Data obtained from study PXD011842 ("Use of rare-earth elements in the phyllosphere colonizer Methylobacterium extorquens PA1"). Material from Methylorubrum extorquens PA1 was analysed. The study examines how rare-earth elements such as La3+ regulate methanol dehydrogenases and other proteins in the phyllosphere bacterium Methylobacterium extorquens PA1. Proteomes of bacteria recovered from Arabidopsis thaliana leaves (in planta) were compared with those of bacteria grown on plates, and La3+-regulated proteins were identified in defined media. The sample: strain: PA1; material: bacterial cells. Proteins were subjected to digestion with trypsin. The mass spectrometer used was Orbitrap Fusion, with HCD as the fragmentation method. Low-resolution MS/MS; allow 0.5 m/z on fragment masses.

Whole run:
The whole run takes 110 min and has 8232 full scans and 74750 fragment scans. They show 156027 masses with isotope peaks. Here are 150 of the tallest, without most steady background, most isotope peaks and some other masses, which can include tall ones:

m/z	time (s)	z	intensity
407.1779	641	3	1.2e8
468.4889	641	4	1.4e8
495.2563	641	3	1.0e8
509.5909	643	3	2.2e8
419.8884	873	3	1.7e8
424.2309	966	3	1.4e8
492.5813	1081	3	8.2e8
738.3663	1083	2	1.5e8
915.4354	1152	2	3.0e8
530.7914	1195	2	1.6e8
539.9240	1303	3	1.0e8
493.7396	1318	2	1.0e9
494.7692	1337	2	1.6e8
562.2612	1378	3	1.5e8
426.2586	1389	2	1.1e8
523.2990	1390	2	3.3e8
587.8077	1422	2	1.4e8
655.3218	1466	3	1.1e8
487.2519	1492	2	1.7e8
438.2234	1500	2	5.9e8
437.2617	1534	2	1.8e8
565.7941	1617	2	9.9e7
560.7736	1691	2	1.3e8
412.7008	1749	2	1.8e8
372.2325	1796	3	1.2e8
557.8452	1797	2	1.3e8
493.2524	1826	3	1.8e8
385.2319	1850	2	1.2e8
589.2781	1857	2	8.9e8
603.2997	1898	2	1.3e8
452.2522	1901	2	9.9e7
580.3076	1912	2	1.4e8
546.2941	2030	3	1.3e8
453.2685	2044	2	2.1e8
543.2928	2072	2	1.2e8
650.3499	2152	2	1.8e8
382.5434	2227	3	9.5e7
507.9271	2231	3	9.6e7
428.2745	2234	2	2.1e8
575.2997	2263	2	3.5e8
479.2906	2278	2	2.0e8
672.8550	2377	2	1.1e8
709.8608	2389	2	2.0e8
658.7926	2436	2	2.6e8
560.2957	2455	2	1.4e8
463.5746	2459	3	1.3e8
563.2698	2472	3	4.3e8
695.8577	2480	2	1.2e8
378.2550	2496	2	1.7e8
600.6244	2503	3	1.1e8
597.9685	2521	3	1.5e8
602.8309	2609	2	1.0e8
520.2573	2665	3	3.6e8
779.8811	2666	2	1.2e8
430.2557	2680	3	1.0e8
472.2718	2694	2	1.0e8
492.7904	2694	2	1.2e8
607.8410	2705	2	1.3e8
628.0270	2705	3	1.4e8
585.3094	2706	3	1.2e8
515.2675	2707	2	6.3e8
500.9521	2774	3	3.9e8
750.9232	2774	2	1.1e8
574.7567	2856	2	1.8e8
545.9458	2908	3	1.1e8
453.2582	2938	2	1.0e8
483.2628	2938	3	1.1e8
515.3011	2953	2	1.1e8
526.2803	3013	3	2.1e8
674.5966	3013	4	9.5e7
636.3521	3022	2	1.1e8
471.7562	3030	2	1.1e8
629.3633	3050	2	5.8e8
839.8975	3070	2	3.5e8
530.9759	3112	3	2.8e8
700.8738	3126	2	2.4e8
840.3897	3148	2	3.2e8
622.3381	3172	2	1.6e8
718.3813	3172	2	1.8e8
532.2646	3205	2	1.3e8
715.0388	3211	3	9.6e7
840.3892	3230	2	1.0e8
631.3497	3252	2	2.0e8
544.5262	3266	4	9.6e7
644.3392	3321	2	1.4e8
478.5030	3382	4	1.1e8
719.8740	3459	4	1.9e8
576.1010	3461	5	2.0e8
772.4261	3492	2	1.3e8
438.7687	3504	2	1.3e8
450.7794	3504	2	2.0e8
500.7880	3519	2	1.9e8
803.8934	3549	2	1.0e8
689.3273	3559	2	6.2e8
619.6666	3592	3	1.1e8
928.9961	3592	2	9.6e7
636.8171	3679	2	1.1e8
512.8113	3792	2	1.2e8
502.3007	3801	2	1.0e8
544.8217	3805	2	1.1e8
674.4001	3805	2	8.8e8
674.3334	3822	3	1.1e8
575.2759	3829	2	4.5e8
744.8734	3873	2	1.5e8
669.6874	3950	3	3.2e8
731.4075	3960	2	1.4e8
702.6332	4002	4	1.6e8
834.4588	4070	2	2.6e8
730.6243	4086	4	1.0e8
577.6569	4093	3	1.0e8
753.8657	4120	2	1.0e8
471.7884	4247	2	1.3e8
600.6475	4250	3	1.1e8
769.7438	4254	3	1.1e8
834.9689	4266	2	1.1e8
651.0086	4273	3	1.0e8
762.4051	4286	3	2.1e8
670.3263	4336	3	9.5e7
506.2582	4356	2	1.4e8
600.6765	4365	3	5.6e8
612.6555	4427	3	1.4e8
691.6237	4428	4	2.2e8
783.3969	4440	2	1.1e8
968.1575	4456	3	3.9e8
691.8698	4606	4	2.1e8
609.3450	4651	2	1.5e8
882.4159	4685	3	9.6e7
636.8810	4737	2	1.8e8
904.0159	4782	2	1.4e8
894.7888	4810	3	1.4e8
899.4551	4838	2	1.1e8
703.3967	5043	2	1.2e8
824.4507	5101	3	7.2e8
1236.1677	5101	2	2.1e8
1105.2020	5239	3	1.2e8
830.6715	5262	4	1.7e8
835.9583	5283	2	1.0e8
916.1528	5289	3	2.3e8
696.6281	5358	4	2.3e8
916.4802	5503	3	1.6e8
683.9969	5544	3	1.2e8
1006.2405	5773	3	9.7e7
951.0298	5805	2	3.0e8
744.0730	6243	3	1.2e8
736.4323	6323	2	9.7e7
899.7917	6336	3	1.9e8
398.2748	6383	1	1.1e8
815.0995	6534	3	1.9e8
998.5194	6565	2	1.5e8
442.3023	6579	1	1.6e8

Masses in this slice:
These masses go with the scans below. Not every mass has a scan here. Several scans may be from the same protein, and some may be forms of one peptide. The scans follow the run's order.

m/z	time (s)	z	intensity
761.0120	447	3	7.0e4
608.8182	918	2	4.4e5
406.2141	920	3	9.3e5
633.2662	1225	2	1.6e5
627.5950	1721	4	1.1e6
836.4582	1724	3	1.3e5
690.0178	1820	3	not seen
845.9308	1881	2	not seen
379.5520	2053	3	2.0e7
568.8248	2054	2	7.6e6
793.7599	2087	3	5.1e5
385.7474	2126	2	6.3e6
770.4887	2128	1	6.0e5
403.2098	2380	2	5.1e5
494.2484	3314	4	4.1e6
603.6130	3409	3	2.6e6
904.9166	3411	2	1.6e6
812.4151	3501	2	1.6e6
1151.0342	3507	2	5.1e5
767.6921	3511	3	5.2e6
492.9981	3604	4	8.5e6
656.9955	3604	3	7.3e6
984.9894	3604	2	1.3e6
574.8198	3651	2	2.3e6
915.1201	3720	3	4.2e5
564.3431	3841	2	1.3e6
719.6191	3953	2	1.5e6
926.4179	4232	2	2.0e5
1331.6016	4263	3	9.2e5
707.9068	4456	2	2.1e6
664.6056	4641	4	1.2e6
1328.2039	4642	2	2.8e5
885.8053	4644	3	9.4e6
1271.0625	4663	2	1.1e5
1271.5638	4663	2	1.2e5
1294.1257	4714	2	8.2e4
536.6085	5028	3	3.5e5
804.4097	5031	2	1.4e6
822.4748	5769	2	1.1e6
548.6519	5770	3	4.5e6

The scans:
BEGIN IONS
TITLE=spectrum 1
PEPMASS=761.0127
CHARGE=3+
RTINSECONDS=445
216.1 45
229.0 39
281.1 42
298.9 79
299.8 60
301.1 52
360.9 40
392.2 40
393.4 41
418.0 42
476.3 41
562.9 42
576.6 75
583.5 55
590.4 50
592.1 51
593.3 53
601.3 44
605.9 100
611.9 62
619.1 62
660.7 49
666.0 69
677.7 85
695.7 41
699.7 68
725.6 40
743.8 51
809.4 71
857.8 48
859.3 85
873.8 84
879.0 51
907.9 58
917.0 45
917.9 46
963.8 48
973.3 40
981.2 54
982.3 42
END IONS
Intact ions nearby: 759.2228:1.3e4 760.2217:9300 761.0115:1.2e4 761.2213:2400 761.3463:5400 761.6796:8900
Proposed peptide: VEQVHSQSQSQGHGQQSQSQS
Match probability: 50%
Runners-up: something else, probability 50%
From: Transglutaminase (BK022_10310, A0A1S1P161, Methylorubrum extorquens), if the peptide is right
Ions assigned: b2+ at 229.0, b5+ at 593.3, b15++ at 809.4, b16++ at 873.8, b17++ at 917.0, b18++ at 981.2

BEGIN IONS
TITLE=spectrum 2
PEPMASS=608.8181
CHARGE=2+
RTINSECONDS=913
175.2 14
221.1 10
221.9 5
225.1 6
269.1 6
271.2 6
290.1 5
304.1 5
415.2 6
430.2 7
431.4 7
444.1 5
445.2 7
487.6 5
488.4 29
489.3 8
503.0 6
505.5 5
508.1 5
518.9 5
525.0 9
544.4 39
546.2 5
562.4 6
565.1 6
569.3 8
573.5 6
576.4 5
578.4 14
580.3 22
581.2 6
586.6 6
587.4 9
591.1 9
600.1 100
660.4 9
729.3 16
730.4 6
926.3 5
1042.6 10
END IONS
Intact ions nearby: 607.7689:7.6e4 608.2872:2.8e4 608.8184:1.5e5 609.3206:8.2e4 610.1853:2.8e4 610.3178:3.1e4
Proposed peptide: EREAAGDTVIR
Match probability: 99%
Runners-up: -
From: DUF3775 domain-containing protein (BK022_18110, A0A1S1P395, Methylorubrum extorquens)
Ions assigned: y1+ at 175.2, b2-NH3+ at 269.1, y2-NH3+ at 271.2, b3+ at 415.2, y4+ at 488.4, y4+ isotope at 489.3, y10++ at 544.4, p-H2O++ at 600.1, y6+ at 660.4, b7+ at 729.3, b7+ isotope at 730.4, b10+ at 1042.6

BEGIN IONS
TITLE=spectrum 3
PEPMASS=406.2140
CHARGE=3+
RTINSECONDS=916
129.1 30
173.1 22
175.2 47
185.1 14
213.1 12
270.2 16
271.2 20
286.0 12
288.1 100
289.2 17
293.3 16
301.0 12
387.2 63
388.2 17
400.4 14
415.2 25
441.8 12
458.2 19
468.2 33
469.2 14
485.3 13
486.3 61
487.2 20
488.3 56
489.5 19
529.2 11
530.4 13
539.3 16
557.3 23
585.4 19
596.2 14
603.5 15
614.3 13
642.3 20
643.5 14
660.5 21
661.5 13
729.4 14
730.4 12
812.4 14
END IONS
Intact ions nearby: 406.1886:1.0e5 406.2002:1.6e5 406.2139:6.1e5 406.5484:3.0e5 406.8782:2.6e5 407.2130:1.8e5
Same neutral mass as scan 2, in a different charge state and at about the same time. Recurring here: that scan's b3+, b7+, y1+, y4+ and y6+.
Proposed peptide: EREAAGDTVIR
Match probability: 99%
Runners-up: -
From: DUF3775 domain-containing protein (BK022_18110, A0A1S1P395, Methylorubrum extorquens)
Ions assigned: y1+ at 175.2, y2-H2O+ or b5-H2O++ at 270.2, y2-NH3+ at 271.2, b2+ at 286.0, y2+ at 288.1, y5-H2O++ at 293.3, a3+ or y3+ at 387.2, p-H2O+++ at 400.4, b3+ at 415.2, b4-H2O+ at 468.2, b4+ at 486.3, b4+ isotope at 487.2, y4+ at 488.3, y4+ isotope at 489.5, b5+ at 557.3, y5-H2O+ at 585.4, y5+ at 603.5, b6+ at 614.3, y6-H2O+ at 642.3, y6+ at 660.5, b7+ at 729.4

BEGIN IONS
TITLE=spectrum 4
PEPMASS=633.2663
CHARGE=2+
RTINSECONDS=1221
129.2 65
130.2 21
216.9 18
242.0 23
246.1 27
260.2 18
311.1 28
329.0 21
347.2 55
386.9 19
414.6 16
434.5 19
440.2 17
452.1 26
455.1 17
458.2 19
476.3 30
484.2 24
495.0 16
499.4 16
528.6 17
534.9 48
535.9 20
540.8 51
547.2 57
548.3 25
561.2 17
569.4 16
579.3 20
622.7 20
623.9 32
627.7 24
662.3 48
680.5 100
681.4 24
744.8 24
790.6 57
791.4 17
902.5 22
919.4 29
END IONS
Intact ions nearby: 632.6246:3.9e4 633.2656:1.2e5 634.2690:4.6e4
Proposed peptide: (+43.01)-DTSEQDAETAR
Match probability: 85%
Runners-up: something else, probability 15%
From: MucR family transcriptional regulator (BK022_13620, A0A1S1P548, Methylorubrum extorquens)
Ions assigned: b2-H2O+ at 242.0, y2+ at 246.1, b2+ at 260.2, b3-H2O+ at 329.0, b3+ or y3+ at 347.2, b4-H2O+ at 458.2, y4+ or b4+ at 476.3, y5+ at 547.2, y5+ isotope at 548.3, p-H2O++ at 623.9, y6+ at 662.3, y7+ at 790.6, y7+ isotope at 791.4, y8-NH3+ or b8-NH3+ at 902.5, b8+ or y8+ at 919.4

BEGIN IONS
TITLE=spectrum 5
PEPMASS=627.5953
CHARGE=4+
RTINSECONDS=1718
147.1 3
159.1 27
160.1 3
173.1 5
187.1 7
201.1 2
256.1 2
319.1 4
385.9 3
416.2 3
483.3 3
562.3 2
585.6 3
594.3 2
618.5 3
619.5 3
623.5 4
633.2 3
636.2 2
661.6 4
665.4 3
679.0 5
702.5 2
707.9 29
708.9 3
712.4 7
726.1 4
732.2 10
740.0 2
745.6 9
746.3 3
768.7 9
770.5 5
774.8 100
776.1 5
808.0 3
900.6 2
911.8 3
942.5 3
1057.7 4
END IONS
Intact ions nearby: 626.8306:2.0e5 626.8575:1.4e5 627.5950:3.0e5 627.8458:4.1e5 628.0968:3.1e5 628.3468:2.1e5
Proposed peptide: SVSLSGRPTAETGPPKATPQEIRK
Match probability: 90%
Runners-up: -
From: MucR family transcriptional regulator (BK022_13620, A0A1S1P548, Methylorubrum extorquens)
Ions assigned: y1+ at 147.1, a2+ at 159.1, b2+ at 187.1, b3-H2O+ at 256.1, y6++ at 385.9, y3+ at 416.2, y12++ at 661.6, y20+++ at 707.9, y21+++ at 745.6, y22-H2O+++ at 768.7, y6+ at 770.5, y22+++ or b16-H2O++ at 774.8, y8+ at 942.5

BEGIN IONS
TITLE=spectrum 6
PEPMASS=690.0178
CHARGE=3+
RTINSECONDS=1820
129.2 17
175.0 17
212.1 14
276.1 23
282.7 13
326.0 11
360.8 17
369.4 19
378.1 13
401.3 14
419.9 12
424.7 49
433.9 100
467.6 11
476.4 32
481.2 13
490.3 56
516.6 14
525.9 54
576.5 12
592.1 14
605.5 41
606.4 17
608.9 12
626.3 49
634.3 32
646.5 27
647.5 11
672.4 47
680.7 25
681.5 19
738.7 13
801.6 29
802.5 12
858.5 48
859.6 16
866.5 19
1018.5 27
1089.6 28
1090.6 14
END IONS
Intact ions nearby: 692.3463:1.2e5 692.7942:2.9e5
Proposed peptide: RAAGHASSQIAC(+57.02)GPVTLDTR
Match probability: 99%
Runners-up: -
From: Putative DNA-binding response regulator in two-component regulatory system (TK0001_4608, A0A2N9AVE5, Methylorubrum extorquens)
Ions assigned: a1+ at 129.2, y1+ at 175.0, y2+ at 276.1, b6++ at 282.7, y7++ at 401.3, b9++ at 433.9, b10-H2O++ at 481.2, b10++ at 490.3, b11++ at 525.9, y5+ at 605.5, y5+ isotope at 606.4, b13++ at 634.3, y7+ at 801.6, y7+ isotope at 802.5, y8+ at 858.5, y8+ isotope at 859.6, b9+ at 866.5, y9+ at 1018.5, y10+ at 1089.6, y10+ isotope at 1090.6

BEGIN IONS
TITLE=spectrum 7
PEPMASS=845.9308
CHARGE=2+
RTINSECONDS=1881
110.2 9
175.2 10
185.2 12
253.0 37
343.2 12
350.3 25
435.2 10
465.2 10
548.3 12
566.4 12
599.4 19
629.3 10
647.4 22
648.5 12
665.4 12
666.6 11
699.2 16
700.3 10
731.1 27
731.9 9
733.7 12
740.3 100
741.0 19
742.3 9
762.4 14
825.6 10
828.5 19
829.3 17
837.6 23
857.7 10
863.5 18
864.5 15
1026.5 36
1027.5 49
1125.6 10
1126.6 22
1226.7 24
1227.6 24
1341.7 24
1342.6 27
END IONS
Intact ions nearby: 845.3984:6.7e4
Proposed peptide: IVHDTVYTYQQPAR
Match probability: 99%
Runners-up: -
From: Transglutaminase (BK022_10310, A0A1S1P161, Methylorubrum extorquens)
Ions assigned: imm. H at 110.2, y1+ at 175.2, a2+ at 185.2, y3+ at 343.2, b3+ at 350.3, b4+ at 465.2, b5-H2O+ at 548.3, b5+ at 566.4, y5+ at 599.4, b6-H2O+ at 647.4, b6+ at 665.4, y12-H2O++ at 731.1, y12++ at 740.3, y6+ at 762.4, b7+ at 828.5, y7+ at 863.5, y8+ at 1026.5, y9+ at 1125.6, y10+ at 1226.7, y11+ at 1341.7

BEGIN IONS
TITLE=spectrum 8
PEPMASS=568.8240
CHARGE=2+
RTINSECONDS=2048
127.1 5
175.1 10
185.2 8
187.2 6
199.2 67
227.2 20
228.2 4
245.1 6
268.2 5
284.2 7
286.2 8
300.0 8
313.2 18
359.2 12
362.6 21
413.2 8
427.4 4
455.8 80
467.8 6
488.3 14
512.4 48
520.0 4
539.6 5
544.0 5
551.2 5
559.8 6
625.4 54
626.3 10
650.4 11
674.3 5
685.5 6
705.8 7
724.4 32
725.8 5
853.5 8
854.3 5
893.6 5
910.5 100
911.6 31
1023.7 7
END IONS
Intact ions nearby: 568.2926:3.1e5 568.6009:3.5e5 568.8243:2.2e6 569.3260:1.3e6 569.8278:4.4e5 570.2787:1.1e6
Proposed peptide: LLGEVHEAIR
Match probability: 99%
Runners-up: -
From: MucR family transcriptional regulator (BK022_13620, A0A1S1P548, Methylorubrum extorquens)
Ions assigned: y1+ at 175.1, a2+ at 199.2, b2+ at 227.2, b3+ at 284.2, y5++ at 313.2, y3+ at 359.2, y6++ at 362.6, b4+ at 413.2, y7++ at 427.4, y8++ at 455.8, y4+ at 488.3, y9++ or b5+ at 512.4, p-H2O++ at 559.8, y5+ at 625.4, y5+ isotope at 626.3, y6+ at 724.4, y7+ at 853.5, y8-NH3+ at 893.6, y8+ at 910.5, y8+ isotope at 911.6, y9+ at 1023.7

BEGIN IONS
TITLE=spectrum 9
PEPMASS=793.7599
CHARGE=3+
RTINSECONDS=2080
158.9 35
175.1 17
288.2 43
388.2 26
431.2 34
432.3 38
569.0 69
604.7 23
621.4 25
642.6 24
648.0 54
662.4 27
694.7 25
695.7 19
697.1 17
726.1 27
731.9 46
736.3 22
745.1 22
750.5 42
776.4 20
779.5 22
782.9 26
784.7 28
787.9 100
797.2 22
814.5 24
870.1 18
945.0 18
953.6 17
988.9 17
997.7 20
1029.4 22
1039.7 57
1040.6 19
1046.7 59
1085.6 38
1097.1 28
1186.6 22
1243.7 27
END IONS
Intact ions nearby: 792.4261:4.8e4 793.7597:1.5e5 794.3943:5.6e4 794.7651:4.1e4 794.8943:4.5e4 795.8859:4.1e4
Relative to scan 5, this peptide measures about 128.09 Da lighter. Shifted by that mass: scan 5's y3+ to 288.2 (y2+ here), y6+ to 642.6 (y5+ here), y8+ to 814.5 (y7+ here).
Proposed peptide: SVSLSGRPTAETGPPKATPQEIR
Match probability: 98%
Runners-up: -
From: MucR family transcriptional regulator (BK022_13620, A0A1S1P548, Methylorubrum extorquens)
Ions assigned: y1+ at 175.1, y2+ at 288.2, y12+++ at 432.3, y10++ at 569.0, y5+ at 642.6, y12++ at 648.0, y21+++ at 731.9, b8+ at 784.7, p-H2O+++ at 787.9, y7+ at 814.5, y18++ at 953.6, y9+ at 1039.7, y9+ isotope at 1040.6, b21++ at 1046.7, b11+ at 1085.6, y21++ at 1097.1, b12+ at 1186.6, b13+ at 1243.7

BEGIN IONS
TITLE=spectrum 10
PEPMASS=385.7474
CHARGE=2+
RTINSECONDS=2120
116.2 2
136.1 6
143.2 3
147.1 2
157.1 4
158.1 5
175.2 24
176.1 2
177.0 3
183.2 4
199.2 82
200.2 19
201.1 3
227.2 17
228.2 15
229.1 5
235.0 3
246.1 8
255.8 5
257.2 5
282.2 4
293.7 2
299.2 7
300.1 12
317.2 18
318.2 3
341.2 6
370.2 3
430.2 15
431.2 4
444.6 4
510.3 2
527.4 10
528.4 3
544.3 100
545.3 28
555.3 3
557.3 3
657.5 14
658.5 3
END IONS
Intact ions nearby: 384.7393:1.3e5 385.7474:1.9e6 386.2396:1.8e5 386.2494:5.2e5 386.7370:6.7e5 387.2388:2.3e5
Proposed peptide: LINIAAR
Match probability: 99%
Runners-up: -
From: DUF2059 domain-containing protein (BK022_12715, A0A1S1P3X1, Methylorubrum extorquens)
Ions assigned: y1-H2O+ at 157.1, y1-NH3+ at 158.1, y1+ at 175.2, a2+ at 199.2, b2+ at 227.2, y2+ at 246.1, y3-H2O+ at 299.2, y3-NH3+ at 300.1, y3+ at 317.2, b3+ at 341.2, y4+ at 430.2, y4+ isotope at 431.2, y5+ at 544.3, y5+ isotope at 545.3, y6+ at 657.5, y6+ isotope at 658.5

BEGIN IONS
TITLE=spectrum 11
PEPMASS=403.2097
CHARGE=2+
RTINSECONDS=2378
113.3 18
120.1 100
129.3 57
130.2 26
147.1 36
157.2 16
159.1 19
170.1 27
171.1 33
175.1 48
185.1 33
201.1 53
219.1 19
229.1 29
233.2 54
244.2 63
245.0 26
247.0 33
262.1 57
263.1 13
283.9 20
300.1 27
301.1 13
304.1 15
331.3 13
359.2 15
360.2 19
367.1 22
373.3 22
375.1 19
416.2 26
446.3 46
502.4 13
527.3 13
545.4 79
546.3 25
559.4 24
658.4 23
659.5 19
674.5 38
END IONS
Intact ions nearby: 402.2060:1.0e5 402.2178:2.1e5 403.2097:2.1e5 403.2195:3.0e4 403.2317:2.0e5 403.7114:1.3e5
Proposed peptide: MDIALDK
Match probability: 99%
Runners-up: -
From: DUF3775 domain-containing protein (BK022_18110, A0A1S1P395, Methylorubrum extorquens)
Ions assigned: y1+ at 147.1, a2+ at 219.1, b2-H2O+ at 229.1, b2+ at 247.0, y2+ at 262.1, b3+ at 360.2, y3+ at 375.1, y4+ at 446.3, y5+ at 559.4, y6+ at 674.5

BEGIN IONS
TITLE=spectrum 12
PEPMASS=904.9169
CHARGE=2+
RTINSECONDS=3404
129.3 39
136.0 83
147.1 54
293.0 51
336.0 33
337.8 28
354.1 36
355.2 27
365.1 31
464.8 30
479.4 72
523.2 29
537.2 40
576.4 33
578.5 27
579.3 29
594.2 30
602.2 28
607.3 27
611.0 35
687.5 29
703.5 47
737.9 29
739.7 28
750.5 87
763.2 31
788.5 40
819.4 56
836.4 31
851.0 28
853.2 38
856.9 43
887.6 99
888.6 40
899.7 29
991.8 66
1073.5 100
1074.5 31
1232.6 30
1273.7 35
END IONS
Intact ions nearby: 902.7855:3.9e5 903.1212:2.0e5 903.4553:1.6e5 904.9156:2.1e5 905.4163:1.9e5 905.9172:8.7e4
Proposed peptide: GDYEAAEWHTAVNFAK
Match probability: 99%
Runners-up: -
From: DUF3775 domain-containing protein (BK022_18110, A0A1S1P395, Methylorubrum extorquens)
Ions assigned: imm. Y at 136.0, y1+ at 147.1, b3+ at 336.0, y3+ at 365.1, y4+ at 479.4, y9++ at 537.2, y5+ at 578.5, a6+ at 579.3, y10++ at 602.2, b6+ at 607.3, y7+ at 750.5, y8+ at 887.6, y8+ isotope at 888.6, y9+ at 1073.5, y9+ isotope at 1074.5, y11+ at 1273.7

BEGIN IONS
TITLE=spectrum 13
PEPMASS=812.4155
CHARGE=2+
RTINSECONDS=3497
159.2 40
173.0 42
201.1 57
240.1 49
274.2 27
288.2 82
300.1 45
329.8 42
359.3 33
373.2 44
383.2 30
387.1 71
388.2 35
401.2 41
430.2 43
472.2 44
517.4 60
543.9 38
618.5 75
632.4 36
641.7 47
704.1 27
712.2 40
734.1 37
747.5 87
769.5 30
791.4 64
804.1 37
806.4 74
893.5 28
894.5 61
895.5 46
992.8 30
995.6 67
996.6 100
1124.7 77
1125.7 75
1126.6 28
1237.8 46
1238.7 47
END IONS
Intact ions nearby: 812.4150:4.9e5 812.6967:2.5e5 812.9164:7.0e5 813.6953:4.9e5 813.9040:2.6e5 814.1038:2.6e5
Proposed peptide: VTGEIETFETSGVVR
Match probability: 99%
Runners-up: -
From: Transglutaminase (BK022_10310, A0A1S1P161, Methylorubrum extorquens)
Ions assigned: b2+ at 201.1, b3-H2O+ at 240.1, y2+ at 274.2, y3+ at 373.2, b4+ at 387.1, y4+ at 430.2, y5+ at 517.4, y6+ at 618.5, y7+ at 747.5, y8+ at 894.5, y9+ at 995.6, y10+ at 1124.7, y11+ at 1237.8

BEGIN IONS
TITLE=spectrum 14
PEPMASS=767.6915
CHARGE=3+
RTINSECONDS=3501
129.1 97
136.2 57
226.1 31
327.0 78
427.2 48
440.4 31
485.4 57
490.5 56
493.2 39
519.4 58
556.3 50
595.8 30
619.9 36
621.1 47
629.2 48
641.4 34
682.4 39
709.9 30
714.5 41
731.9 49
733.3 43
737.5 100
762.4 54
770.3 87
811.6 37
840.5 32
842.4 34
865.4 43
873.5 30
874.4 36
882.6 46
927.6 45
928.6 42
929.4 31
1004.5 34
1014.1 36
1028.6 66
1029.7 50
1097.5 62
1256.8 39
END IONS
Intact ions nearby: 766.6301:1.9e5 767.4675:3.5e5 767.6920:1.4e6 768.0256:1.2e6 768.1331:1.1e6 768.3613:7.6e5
Proposed peptide: AKWGLPNDYPMTSASYSEQR
Match probability: 90%
Runners-up: -
From: MucR family transcriptional regulator (BK022_13620, A0A1S1P548, Methylorubrum extorquens)
Ions assigned: imm. Y at 136.2, y4+ at 519.4, b5+ at 556.3, y11++ at 629.2, y5+ at 682.4, y7+ at 840.5, y15++ at 873.5, b8+ at 882.6, y8+ at 927.6, y9+ at 1028.6, y9+ isotope at 1029.7, y11+ at 1256.8

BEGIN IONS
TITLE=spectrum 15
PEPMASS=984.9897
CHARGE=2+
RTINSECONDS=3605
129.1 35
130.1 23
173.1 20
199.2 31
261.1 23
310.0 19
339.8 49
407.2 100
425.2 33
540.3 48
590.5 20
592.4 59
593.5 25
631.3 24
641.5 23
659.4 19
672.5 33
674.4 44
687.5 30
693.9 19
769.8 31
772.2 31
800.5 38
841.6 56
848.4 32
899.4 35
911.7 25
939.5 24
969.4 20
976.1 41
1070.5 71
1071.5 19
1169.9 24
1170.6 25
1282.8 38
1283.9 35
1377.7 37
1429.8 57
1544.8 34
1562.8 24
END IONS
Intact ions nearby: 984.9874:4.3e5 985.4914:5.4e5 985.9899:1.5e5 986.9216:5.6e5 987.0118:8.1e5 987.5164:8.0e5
Proposed peptide: SISHDFLVSFEDGKPYK
Match probability: 99%
Runners-up: -
From: MucR family transcriptional regulator (BK022_13620, A0A1S1P548, Methylorubrum extorquens)
Ions assigned: y1-H2O+ at 129.1, a2+ at 173.1, y2+ at 310.0, y3+ at 407.2, b4+ at 425.2, b5+ at 540.3, y5+ at 592.4, y5+ isotope at 593.5, a6+ at 659.4, b6+ at 687.5, b7+ at 800.5, y14++ at 841.6, b8+ at 899.4, p-H2O++ at 976.1, y9+ at 1070.5, y9+ isotope at 1071.5, y10+ at 1169.9, y11+ at 1282.8, y11+ isotope at 1283.9, b12+ at 1377.7, y12+ at 1429.8, y13+ at 1544.8, b14+ at 1562.8

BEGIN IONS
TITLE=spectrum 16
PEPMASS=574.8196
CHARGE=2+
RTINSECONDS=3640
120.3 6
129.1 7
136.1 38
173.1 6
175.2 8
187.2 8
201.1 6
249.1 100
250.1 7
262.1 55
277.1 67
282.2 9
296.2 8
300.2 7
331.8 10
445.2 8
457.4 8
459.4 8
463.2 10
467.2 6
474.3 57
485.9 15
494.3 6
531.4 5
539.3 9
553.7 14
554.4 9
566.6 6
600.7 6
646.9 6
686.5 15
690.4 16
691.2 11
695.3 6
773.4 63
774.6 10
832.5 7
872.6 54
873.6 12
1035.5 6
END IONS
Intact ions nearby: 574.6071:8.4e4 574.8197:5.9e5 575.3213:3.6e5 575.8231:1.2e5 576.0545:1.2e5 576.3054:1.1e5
Proposed peptide: LYVSLVPDSR
Match probability: 99%
Runners-up: -
From: VOC family protein (KEC54_27120, A0AAX3WEK6, Methylorubrum extorquens)
Ions assigned: imm. Y at 136.1, y1+ at 175.2, a2+ at 249.1, y2+ at 262.1, b2+ at 277.1, b4-H2O+ at 445.2, b4+ at 463.2, y4+ at 474.3, y6+ at 686.5, y7+ at 773.4, y7+ isotope at 774.6, y8+ at 872.6, y8+ isotope at 873.6, y9+ at 1035.5

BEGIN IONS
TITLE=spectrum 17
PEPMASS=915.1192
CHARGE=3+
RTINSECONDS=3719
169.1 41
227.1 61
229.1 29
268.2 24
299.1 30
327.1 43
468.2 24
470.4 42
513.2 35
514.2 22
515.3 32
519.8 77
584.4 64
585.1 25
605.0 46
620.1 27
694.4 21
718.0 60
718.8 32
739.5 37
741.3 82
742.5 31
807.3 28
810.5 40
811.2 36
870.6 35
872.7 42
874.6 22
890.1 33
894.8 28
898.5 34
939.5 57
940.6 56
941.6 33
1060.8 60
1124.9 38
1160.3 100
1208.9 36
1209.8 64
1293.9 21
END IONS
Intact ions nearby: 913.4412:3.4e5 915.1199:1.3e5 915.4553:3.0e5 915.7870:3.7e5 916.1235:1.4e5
Proposed peptide: (+43.01)-RIAEPEAEVEAAPEPVAAEPEPAAEK
Match probability: 85%
Runners-up: something else, probability 15%
From: MucR family transcriptional regulator (BK022_13620, A0A1S1P548, Methylorubrum extorquens)
Ions assigned: b8++ at 470.4, b4+ at 513.2, y5+ at 515.3, b9++ at 519.8, b10++ at 584.4, y12++ at 605.0, b11++ at 620.1, y14++ at 718.0, b6+ at 739.5, y7+ at 741.3, y7+ isotope at 742.5, b7+ at 810.5, y8+ at 870.6, b8+ at 939.5, y12+ at 1208.9

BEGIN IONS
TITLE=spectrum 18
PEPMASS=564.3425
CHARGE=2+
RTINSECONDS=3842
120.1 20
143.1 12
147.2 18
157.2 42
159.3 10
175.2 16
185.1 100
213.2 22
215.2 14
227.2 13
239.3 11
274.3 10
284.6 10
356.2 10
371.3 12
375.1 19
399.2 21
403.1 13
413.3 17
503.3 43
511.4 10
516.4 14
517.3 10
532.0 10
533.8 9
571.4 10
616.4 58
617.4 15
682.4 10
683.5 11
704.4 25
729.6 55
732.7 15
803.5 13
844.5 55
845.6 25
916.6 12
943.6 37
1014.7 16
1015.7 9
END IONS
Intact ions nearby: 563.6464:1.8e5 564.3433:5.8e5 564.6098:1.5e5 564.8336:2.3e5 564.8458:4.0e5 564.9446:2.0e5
Proposed peptide: LAVDLIQTVR
Match probability: 99%
Runners-up: -
From: Putative DNA-binding response regulator in two-component regulatory system (TK0001_4608, A0A2N9AVE5, Methylorubrum extorquens)
Ions assigned: a2+ or y1-H2O+ at 157.2, y1+ at 175.2, b2+ at 185.1, y2+ at 274.3, a4+ at 371.3, y3+ at 375.1, b4+ at 399.2, y4+ at 503.3, y5+ at 616.4, y5+ isotope at 617.4, y6+ at 729.6, y7+ at 844.5, y7+ isotope at 845.6, y8+ at 943.6, y9+ at 1014.7, y9+ isotope at 1015.7

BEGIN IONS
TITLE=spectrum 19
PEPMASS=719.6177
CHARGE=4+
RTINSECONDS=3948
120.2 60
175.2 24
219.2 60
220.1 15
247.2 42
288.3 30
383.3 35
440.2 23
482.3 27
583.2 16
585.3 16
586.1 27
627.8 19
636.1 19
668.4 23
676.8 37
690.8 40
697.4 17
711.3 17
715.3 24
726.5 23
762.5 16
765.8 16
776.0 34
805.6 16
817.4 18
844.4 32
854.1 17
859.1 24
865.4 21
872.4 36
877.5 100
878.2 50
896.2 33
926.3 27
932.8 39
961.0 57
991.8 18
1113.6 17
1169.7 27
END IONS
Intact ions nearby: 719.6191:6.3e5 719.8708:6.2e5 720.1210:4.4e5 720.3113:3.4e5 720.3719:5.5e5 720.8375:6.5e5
Proposed peptide: not identified

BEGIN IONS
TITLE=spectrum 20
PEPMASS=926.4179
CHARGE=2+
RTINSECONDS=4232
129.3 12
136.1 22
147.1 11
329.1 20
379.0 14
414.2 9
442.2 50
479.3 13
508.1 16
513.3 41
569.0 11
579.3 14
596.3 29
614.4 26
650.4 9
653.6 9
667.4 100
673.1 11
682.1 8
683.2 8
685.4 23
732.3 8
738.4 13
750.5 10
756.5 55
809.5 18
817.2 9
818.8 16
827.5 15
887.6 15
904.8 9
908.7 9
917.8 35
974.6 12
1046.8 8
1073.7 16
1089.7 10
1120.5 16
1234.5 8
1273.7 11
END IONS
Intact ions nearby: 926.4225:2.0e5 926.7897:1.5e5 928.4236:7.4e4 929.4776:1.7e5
Relative to scan 12, this peptide measures about 43.00 Da heavier. Recurring here: scan 12's y1+, y4+, y7+, y8+, y9+ and y11+. Shifted by that mass: scan 12's b3+ to 379.0, b6+ to 650.4.
Proposed peptide: (+43.01)-GDYEAAEWHTAVNFAK
Match probability: 85%
Runners-up: something else, probability 15%
From: DUF3775 domain-containing protein (BK022_18110, A0A1S1P395, Methylorubrum extorquens)
Ions assigned: imm. Y at 136.1, y1+ at 147.1, b3+ at 379.0, y4+ at 479.3, b4+ at 508.1, b5+ at 579.3, b6+ at 650.4, y12++ at 673.1, y7+ at 750.5, y8+ at 887.6, p-H2O++ at 917.8, y9+ at 1073.7, y11+ at 1273.7

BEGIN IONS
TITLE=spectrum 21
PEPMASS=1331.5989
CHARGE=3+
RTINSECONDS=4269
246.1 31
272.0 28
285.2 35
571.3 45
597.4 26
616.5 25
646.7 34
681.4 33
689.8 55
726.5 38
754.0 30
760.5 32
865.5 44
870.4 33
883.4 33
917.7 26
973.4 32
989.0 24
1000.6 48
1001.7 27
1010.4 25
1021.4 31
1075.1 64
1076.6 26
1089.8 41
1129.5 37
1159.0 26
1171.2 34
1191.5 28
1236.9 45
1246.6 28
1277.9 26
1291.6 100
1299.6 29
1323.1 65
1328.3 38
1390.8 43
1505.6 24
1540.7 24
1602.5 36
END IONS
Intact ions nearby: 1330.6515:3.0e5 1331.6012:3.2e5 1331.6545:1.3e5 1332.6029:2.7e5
Proposed peptide: AVEVKEGATDPDSGSNPTDDGSIDMLVGGTDDATEQEIR via the M+1 peak
Match probability: 45%
Runners-up: AVEVKEGATDPDSGSN(+0.98)PTDDGSIDMLVGGTDDATEQEIR, probability 10%; something else, probability 45%
A deamidated peptide is hard to tell from a heavier isotope of the unmodified one.
From: DUF3775 domain-containing protein (BK022_18110, A0A1S1P395, Methylorubrum extorquens), if the peptide is right
Ions assigned, assuming the first: b10+ at 1000.6, b10+ isotope at 1001.7, y9+ at 1076.6, y12+ at 1291.6, b13+ at 1299.6, y13+ or y27++ at 1390.8, b16-NH3+ at 1540.7

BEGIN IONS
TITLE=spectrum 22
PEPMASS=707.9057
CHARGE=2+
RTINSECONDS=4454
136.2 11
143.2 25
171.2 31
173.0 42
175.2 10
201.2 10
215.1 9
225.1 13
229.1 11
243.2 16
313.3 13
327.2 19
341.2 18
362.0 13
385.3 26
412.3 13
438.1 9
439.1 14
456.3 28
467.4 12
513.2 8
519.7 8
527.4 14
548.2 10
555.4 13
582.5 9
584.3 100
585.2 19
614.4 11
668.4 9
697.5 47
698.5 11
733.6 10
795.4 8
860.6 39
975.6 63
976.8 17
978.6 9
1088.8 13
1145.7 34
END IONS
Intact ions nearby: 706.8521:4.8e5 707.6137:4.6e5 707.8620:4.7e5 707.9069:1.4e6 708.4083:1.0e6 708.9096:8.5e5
Proposed peptide: VAVGLDYLGAAPIR
Match probability: 99%
Runners-up: -
From: Transglutaminase (BK022_10310, A0A1S1P161, Methylorubrum extorquens)
Ions assigned: imm. Y at 136.2, a2+ at 143.2, b2+ at 171.2, y1+ at 175.2, b4+ at 327.2, y3+ at 385.3, a5+ at 412.3, y4+ at 456.3, y5+ at 527.4, b6+ at 555.4, y6+ at 584.3, y6+ isotope at 585.2, y7+ at 697.5, y7+ isotope at 698.5, y8+ at 860.6, y9+ at 975.6, y10+ at 1088.8, y11+ at 1145.7

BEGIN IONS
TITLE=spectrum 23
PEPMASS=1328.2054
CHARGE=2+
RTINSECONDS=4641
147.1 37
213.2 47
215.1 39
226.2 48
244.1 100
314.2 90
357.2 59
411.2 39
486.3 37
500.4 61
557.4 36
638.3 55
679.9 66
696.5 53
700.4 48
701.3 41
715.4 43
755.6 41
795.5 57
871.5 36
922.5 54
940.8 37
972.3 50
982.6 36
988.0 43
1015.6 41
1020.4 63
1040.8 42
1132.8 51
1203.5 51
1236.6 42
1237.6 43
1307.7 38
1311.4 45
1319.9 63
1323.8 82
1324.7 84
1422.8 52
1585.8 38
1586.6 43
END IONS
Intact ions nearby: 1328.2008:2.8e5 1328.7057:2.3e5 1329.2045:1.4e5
Proposed peptide: LVTLTADVVSAYVSNNHVQSAELPK
Match probability: 99%
Runners-up: -
From: MucR family transcriptional regulator (BK022_13620, A0A1S1P548, Methylorubrum extorquens)
Ions assigned: y1+ at 147.1, b2+ at 213.2, y2-H2O+ at 226.2, y2+ at 244.1, b3+ at 314.2, y3+ at 357.2, y4+ at 486.3, y5+ at 557.4, b7-H2O+ at 696.5, b8-H2O+ at 795.5, y8+ at 871.5, y17++ at 922.5, y11+ at 1236.6, y12+ at 1323.8, y12+ isotope at 1324.7, y13+ at 1422.8, y14+ at 1585.8, y14+ isotope at 1586.6

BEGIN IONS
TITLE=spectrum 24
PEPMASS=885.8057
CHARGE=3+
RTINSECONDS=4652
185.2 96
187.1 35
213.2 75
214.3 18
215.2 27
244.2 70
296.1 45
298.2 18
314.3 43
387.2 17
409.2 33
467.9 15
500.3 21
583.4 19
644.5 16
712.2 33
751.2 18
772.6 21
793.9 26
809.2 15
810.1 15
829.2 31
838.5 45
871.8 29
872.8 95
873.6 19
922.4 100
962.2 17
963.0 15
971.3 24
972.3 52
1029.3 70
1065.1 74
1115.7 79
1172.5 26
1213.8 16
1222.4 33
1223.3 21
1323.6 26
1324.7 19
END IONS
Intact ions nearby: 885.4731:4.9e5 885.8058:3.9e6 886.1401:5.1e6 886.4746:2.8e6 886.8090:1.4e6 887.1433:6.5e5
Same neutral mass as scan 23, in a different charge state and at about the same time. Recurring here: scan 23's b2+, b3+, y2+, y8+, y12+ and y17++.
Proposed peptide: LVTLTADVVSAYVSNNHVQSAELPK
Match probability: 99%
Runners-up: -
From: MucR family transcriptional regulator (BK022_13620, A0A1S1P548, Methylorubrum extorquens)
Ions assigned: a2+ at 185.2, b2+ at 213.2, y2+ at 244.2, b3+ at 314.3, y7++ at 387.2, b10++ or a5+ at 500.3, y6+ at 644.5, y13++ at 712.2, y7+ at 772.6, y15++ at 829.2, y8+ at 871.8, y16++ at 872.8, y17++ at 922.4, y19++ at 1029.3, y23++ at 1222.4, y12+ at 1323.6, y12+ isotope at 1324.7

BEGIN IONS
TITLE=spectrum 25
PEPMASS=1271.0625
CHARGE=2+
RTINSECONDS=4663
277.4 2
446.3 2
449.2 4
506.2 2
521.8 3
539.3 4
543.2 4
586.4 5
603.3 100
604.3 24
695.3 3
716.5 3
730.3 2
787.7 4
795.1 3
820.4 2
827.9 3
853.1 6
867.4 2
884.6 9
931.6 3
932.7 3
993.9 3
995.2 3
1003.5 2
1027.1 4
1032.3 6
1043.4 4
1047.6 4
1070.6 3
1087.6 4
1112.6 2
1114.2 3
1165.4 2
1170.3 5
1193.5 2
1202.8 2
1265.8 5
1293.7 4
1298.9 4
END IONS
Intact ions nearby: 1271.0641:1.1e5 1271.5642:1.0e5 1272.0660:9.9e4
Proposed peptide: DEFFESDTDSANANNPALPPYAR
Match probability: 90%
Runners-up: -
From: Uncharacterized protein (TK0001_0107, A0A2N9AH75, Methylorubrum extorquens)
Ions assigned: b4+ at 539.3, y5-NH3+ at 586.4, y5+ at 603.3, y5+ isotope at 604.3, y6+ at 716.5, y7+ at 787.7, y8+ at 884.6, y10+ at 1112.6

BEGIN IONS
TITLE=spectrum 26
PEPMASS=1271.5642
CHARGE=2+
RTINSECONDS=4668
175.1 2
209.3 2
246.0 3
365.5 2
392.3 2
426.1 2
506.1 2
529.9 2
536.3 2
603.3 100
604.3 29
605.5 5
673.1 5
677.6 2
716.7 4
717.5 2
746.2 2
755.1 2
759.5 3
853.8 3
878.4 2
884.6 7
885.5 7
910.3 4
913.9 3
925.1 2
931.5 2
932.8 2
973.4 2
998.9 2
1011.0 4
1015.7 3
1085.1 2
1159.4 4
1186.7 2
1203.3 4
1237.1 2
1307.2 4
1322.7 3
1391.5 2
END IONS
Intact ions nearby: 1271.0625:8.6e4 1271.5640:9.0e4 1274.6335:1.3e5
Proposed peptide: DEFFESDTDSANANNPALPPYAR via the M+1 peak
Match probability: 90%
Runners-up: -
From: Uncharacterized protein (TK0001_0107, A0A2N9AH75, Methylorubrum extorquens)
Ions assigned: y1+ at 175.1, y2+ at 246.0, y4+ at 506.1, y5+ at 603.3, y5+ isotope at 604.3, b6+ at 755.1

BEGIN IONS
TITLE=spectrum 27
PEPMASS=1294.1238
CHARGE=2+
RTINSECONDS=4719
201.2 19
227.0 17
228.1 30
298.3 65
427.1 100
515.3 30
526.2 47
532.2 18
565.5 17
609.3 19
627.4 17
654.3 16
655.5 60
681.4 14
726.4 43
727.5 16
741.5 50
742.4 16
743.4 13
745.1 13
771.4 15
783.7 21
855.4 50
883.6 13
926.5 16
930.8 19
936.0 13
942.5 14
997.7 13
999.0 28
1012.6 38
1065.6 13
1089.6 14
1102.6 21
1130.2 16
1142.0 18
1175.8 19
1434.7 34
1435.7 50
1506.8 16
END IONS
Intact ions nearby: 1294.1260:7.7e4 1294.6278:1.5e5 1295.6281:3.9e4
Proposed peptide: (+43.01)-IAEPEAEVEAAPEPVAAEPEPAAEK
Match probability: 30%
Runners-up: something else, probability 70%
From: MucR family transcriptional regulator (BK022_13620, A0A1S1P548, Methylorubrum extorquens), if the peptide is right
Ions assigned: b2+ at 228.1, y5+ at 515.3, b5-H2O+ at 565.5, y6-NH3+ at 627.4, b6+ at 654.3, y7+ at 741.5, y7+ isotope at 742.4, b7+ at 783.7, y10+ at 1012.6, y14+ at 1434.7

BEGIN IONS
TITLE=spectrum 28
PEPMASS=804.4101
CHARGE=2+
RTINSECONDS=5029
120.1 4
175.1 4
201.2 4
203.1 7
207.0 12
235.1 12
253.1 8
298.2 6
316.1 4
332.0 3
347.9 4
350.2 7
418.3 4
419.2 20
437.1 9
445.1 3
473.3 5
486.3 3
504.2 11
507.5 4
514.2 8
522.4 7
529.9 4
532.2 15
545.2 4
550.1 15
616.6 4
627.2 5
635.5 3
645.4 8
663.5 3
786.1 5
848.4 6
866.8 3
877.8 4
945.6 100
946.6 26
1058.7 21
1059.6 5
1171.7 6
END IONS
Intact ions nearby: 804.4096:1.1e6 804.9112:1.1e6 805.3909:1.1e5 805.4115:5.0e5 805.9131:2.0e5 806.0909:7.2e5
Proposed peptide: SFDSIIPTMAEQIR
Match probability: 99%
Runners-up: -
From: DUF2059 domain-containing protein (BK022_12715, A0A1S1P3X1, Methylorubrum extorquens)
Ions assigned: imm. F at 120.1, y1+ at 175.1, a2+ at 207.0, b2+ at 235.1, b3-H2O+ at 332.0, b3+ at 350.2, b4-H2O+ at 419.2, b4+ at 437.1, y8++ at 473.3, a5+ at 522.4, y9++ at 529.9, b5-H2O+ at 532.2, y4+ at 545.2, b5+ at 550.1, y5+ at 616.6, a6+ at 635.5, b6-H2O+ at 645.4, b6+ at 663.5, y7+ at 848.4, y8+ at 945.6, y8+ isotope at 946.6, y9+ at 1058.7, y9+ isotope at 1059.6, y10+ at 1171.7

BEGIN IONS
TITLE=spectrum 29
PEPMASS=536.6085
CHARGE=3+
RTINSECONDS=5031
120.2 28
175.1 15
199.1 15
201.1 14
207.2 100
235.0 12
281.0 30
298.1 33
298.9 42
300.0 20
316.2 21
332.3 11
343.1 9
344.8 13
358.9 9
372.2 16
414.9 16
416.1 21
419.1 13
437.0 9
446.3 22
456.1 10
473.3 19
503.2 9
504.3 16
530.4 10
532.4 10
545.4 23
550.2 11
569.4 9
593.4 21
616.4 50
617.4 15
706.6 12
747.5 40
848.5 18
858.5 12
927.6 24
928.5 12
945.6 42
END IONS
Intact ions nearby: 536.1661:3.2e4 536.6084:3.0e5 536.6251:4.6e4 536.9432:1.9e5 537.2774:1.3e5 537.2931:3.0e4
Same neutral mass as scan 28, in a different charge state and at about the same time. Recurring here: that scan's b2+, b5+, y1+, y4+, y5+, y7+, y8+ and y8++.
Proposed peptide: SFDSIIPTMAEQIR
Match probability: 99%
Runners-up: -
From: DUF2059 domain-containing protein (BK022_12715, A0A1S1P3X1, Methylorubrum extorquens)
Ions assigned: imm. F at 120.2, y1+ at 175.1, a2+ at 207.2, b2+ at 235.0, b3-H2O+ or b6++ at 332.3, y8++ at 473.3, b10++ or b5-H2O+ at 532.4, y4+ at 545.4, b5+ at 550.2, y5+ at 616.4, y5+ isotope at 617.4, y6+ at 747.5, y7+ at 848.5, y8+ at 945.6

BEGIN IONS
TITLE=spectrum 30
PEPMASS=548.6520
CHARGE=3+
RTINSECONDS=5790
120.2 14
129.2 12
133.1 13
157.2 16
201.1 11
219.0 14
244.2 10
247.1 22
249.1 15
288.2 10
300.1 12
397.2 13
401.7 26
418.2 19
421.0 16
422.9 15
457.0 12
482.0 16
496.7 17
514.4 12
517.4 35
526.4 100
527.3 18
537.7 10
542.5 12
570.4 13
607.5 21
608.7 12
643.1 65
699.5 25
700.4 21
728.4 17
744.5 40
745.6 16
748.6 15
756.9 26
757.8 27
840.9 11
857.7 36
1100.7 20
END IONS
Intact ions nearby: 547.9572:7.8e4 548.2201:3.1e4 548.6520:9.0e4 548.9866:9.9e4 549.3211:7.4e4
Proposed peptide: MDIALDKITEIILR
Match probability: 99%
Runners-up: -
From: DUF3775 domain-containing protein (BK022_18110, A0A1S1P395, Methylorubrum extorquens)
Ions assigned: y1-H2O+ at 157.2, y3++ at 201.1, a2+ at 219.0, b2+ at 247.1, y2+ at 288.2, y4+ at 514.4, b5-H2O+ at 526.4, b5-H2O+ isotope at 527.3, y10++ at 607.5, y11++ at 643.1, y12++ at 699.5, y6+ at 744.5, y6+ isotope at 745.6, y13++ at 756.9, y7+ at 857.7, y9+ at 1100.7

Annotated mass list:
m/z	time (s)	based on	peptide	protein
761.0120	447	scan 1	VEQVHSQSQSQGHGQQSQSQS (only a guess)	Transglutaminase (A0A1S1P161), if the peptide is right
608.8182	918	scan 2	EREAAGDTVIR	DUF3775 domain-containing protein (A0A1S1P395)
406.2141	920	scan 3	EREAAGDTVIR	DUF3775 domain-containing protein (A0A1S1P395)
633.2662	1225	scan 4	(+43.01)-DTSEQDAETAR	MucR family transcriptional regulator (A0A1S1P548)
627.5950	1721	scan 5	SVSLSGRPTAETGPPKATPQEIRK	MucR family transcriptional regulator (A0A1S1P548)
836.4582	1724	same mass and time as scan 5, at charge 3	SVSLSGRPTAETGPPKATPQEIRK	MucR family transcriptional regulator (A0A1S1P548)
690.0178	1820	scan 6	RAAGHASSQIAC(+57.02)GPVTLDTR	Putative DNA-binding response regulator in two-component regulatory system (A0A2N9AVE5)
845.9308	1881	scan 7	IVHDTVYTYQQPAR	Transglutaminase (A0A1S1P161)
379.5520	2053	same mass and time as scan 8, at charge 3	LLGEVHEAIR	MucR family transcriptional regulator (A0A1S1P548)
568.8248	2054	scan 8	LLGEVHEAIR	MucR family transcriptional regulator (A0A1S1P548)
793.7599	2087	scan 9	SVSLSGRPTAETGPPKATPQEIR	MucR family transcriptional regulator (A0A1S1P548)
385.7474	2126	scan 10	LINIAAR	DUF2059 domain-containing protein (A0A1S1P3X1)
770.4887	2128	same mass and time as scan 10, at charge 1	LINIAAR	DUF2059 domain-containing protein (A0A1S1P3X1)
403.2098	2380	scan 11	MDIALDK	DUF3775 domain-containing protein (A0A1S1P395)
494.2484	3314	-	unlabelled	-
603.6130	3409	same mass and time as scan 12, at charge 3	GDYEAAEWHTAVNFAK	DUF3775 domain-containing protein (A0A1S1P395)
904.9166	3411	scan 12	GDYEAAEWHTAVNFAK	DUF3775 domain-containing protein (A0A1S1P395)
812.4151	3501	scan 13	VTGEIETFETSGVVR	Transglutaminase (A0A1S1P161)
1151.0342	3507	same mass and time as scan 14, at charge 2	AKWGLPNDYPMTSASYSEQR	MucR family transcriptional regulator (A0A1S1P548)
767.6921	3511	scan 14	AKWGLPNDYPMTSASYSEQR	MucR family transcriptional regulator (A0A1S1P548)
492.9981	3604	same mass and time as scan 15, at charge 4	SISHDFLVSFEDGKPYK	MucR family transcriptional regulator (A0A1S1P548)
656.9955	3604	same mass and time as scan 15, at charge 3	SISHDFLVSFEDGKPYK	MucR family transcriptional regulator (A0A1S1P548)
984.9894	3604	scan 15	SISHDFLVSFEDGKPYK	MucR family transcriptional regulator (A0A1S1P548)
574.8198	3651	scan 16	LYVSLVPDSR	VOC family protein (A0AAX3WEK6)
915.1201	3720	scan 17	(+43.01)-RIAEPEAEVEAAPEPVAAEPEPAAEK	MucR family transcriptional regulator (A0A1S1P548)
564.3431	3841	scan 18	LAVDLIQTVR	Putative DNA-binding response regulator in two-component regulatory system (A0A2N9AVE5)
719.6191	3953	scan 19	unlabelled	-
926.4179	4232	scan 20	(+43.01)-GDYEAAEWHTAVNFAK	DUF3775 domain-containing protein (A0A1S1P395)
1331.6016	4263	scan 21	AVEVKEGATDPDSGSNPTDDGSIDMLVGGTDDATEQEIR via the M+1 peak (only a guess)	DUF3775 domain-containing protein (A0A1S1P395), if the peptide is right
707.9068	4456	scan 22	VAVGLDYLGAAPIR	Transglutaminase (A0A1S1P161)
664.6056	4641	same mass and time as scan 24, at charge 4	LVTLTADVVSAYVSNNHVQSAELPK	MucR family transcriptional regulator (A0A1S1P548)
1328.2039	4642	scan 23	LVTLTADVVSAYVSNNHVQSAELPK	MucR family transcriptional regulator (A0A1S1P548)
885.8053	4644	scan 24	LVTLTADVVSAYVSNNHVQSAELPK	MucR family transcriptional regulator (A0A1S1P548)
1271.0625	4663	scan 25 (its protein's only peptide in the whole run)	DEFFESDTDSANANNPALPPYAR	Uncharacterized protein (A0A2N9AH75) (rests on one peptide)
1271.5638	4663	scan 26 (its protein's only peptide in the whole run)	DEFFESDTDSANANNPALPPYAR via the M+1 peak	Uncharacterized protein (A0A2N9AH75) (rests on one peptide)
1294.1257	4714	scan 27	(+43.01)-IAEPEAEVEAAPEPVAAEPEPAAEK (only a guess)	MucR family transcriptional regulator (A0A1S1P548), if the peptide is right
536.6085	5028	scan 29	SFDSIIPTMAEQIR	DUF2059 domain-containing protein (A0A1S1P3X1)
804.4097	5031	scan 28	SFDSIIPTMAEQIR	DUF2059 domain-containing protein (A0A1S1P3X1)
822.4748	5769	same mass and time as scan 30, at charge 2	MDIALDKITEIILR	DUF3775 domain-containing protein (A0A1S1P395)
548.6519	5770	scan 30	MDIALDKITEIILR	DUF3775 domain-containing protein (A0A1S1P395)

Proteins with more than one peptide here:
- Scans 2, 3, 11, 12, 20 and 30: 4 peptides of DUF3775 domain-containing protein (BK022_18110, A0A1S1P395, Methylorubrum extorquens). These scans cover residues 1-14 and 78-104 of its 132 residues. Scan 21 may belong here too.
- Scans 4, 5, 8, 9, 14, 15, 17, 23 and 24: 8 peptides of MucR family transcriptional regulator (BK022_13620, A0A1S1P548, Methylorubrum extorquens). These scans cover residues 2-88, 106-125 and 140-165 of its 176 residues. Scan 27 may belong here too.
- Scans 6 and 18: 2 peptides of Putative DNA-binding response regulator in two-component regulatory system (TK0001_4608, A0A2N9AVE5, Methylorubrum extorquens). These scans cover residues 118-137 and 201-210 of its 225 residues.
- Scans 7, 13 and 22: 3 peptides of Transglutaminase (BK022_10310, A0A1S1P161, Methylorubrum extorquens). These scans cover residues 5-18, 76-90 and 236-249 of its 286 residues. Scan 1 may belong here too.
- Scans 10, 28 and 29: 2 peptides of DUF2059 domain-containing protein (BK022_12715, A0A1S1P3X1, Methylorubrum extorquens). These scans cover residues 80-93 and 124-130 of its 198 residues.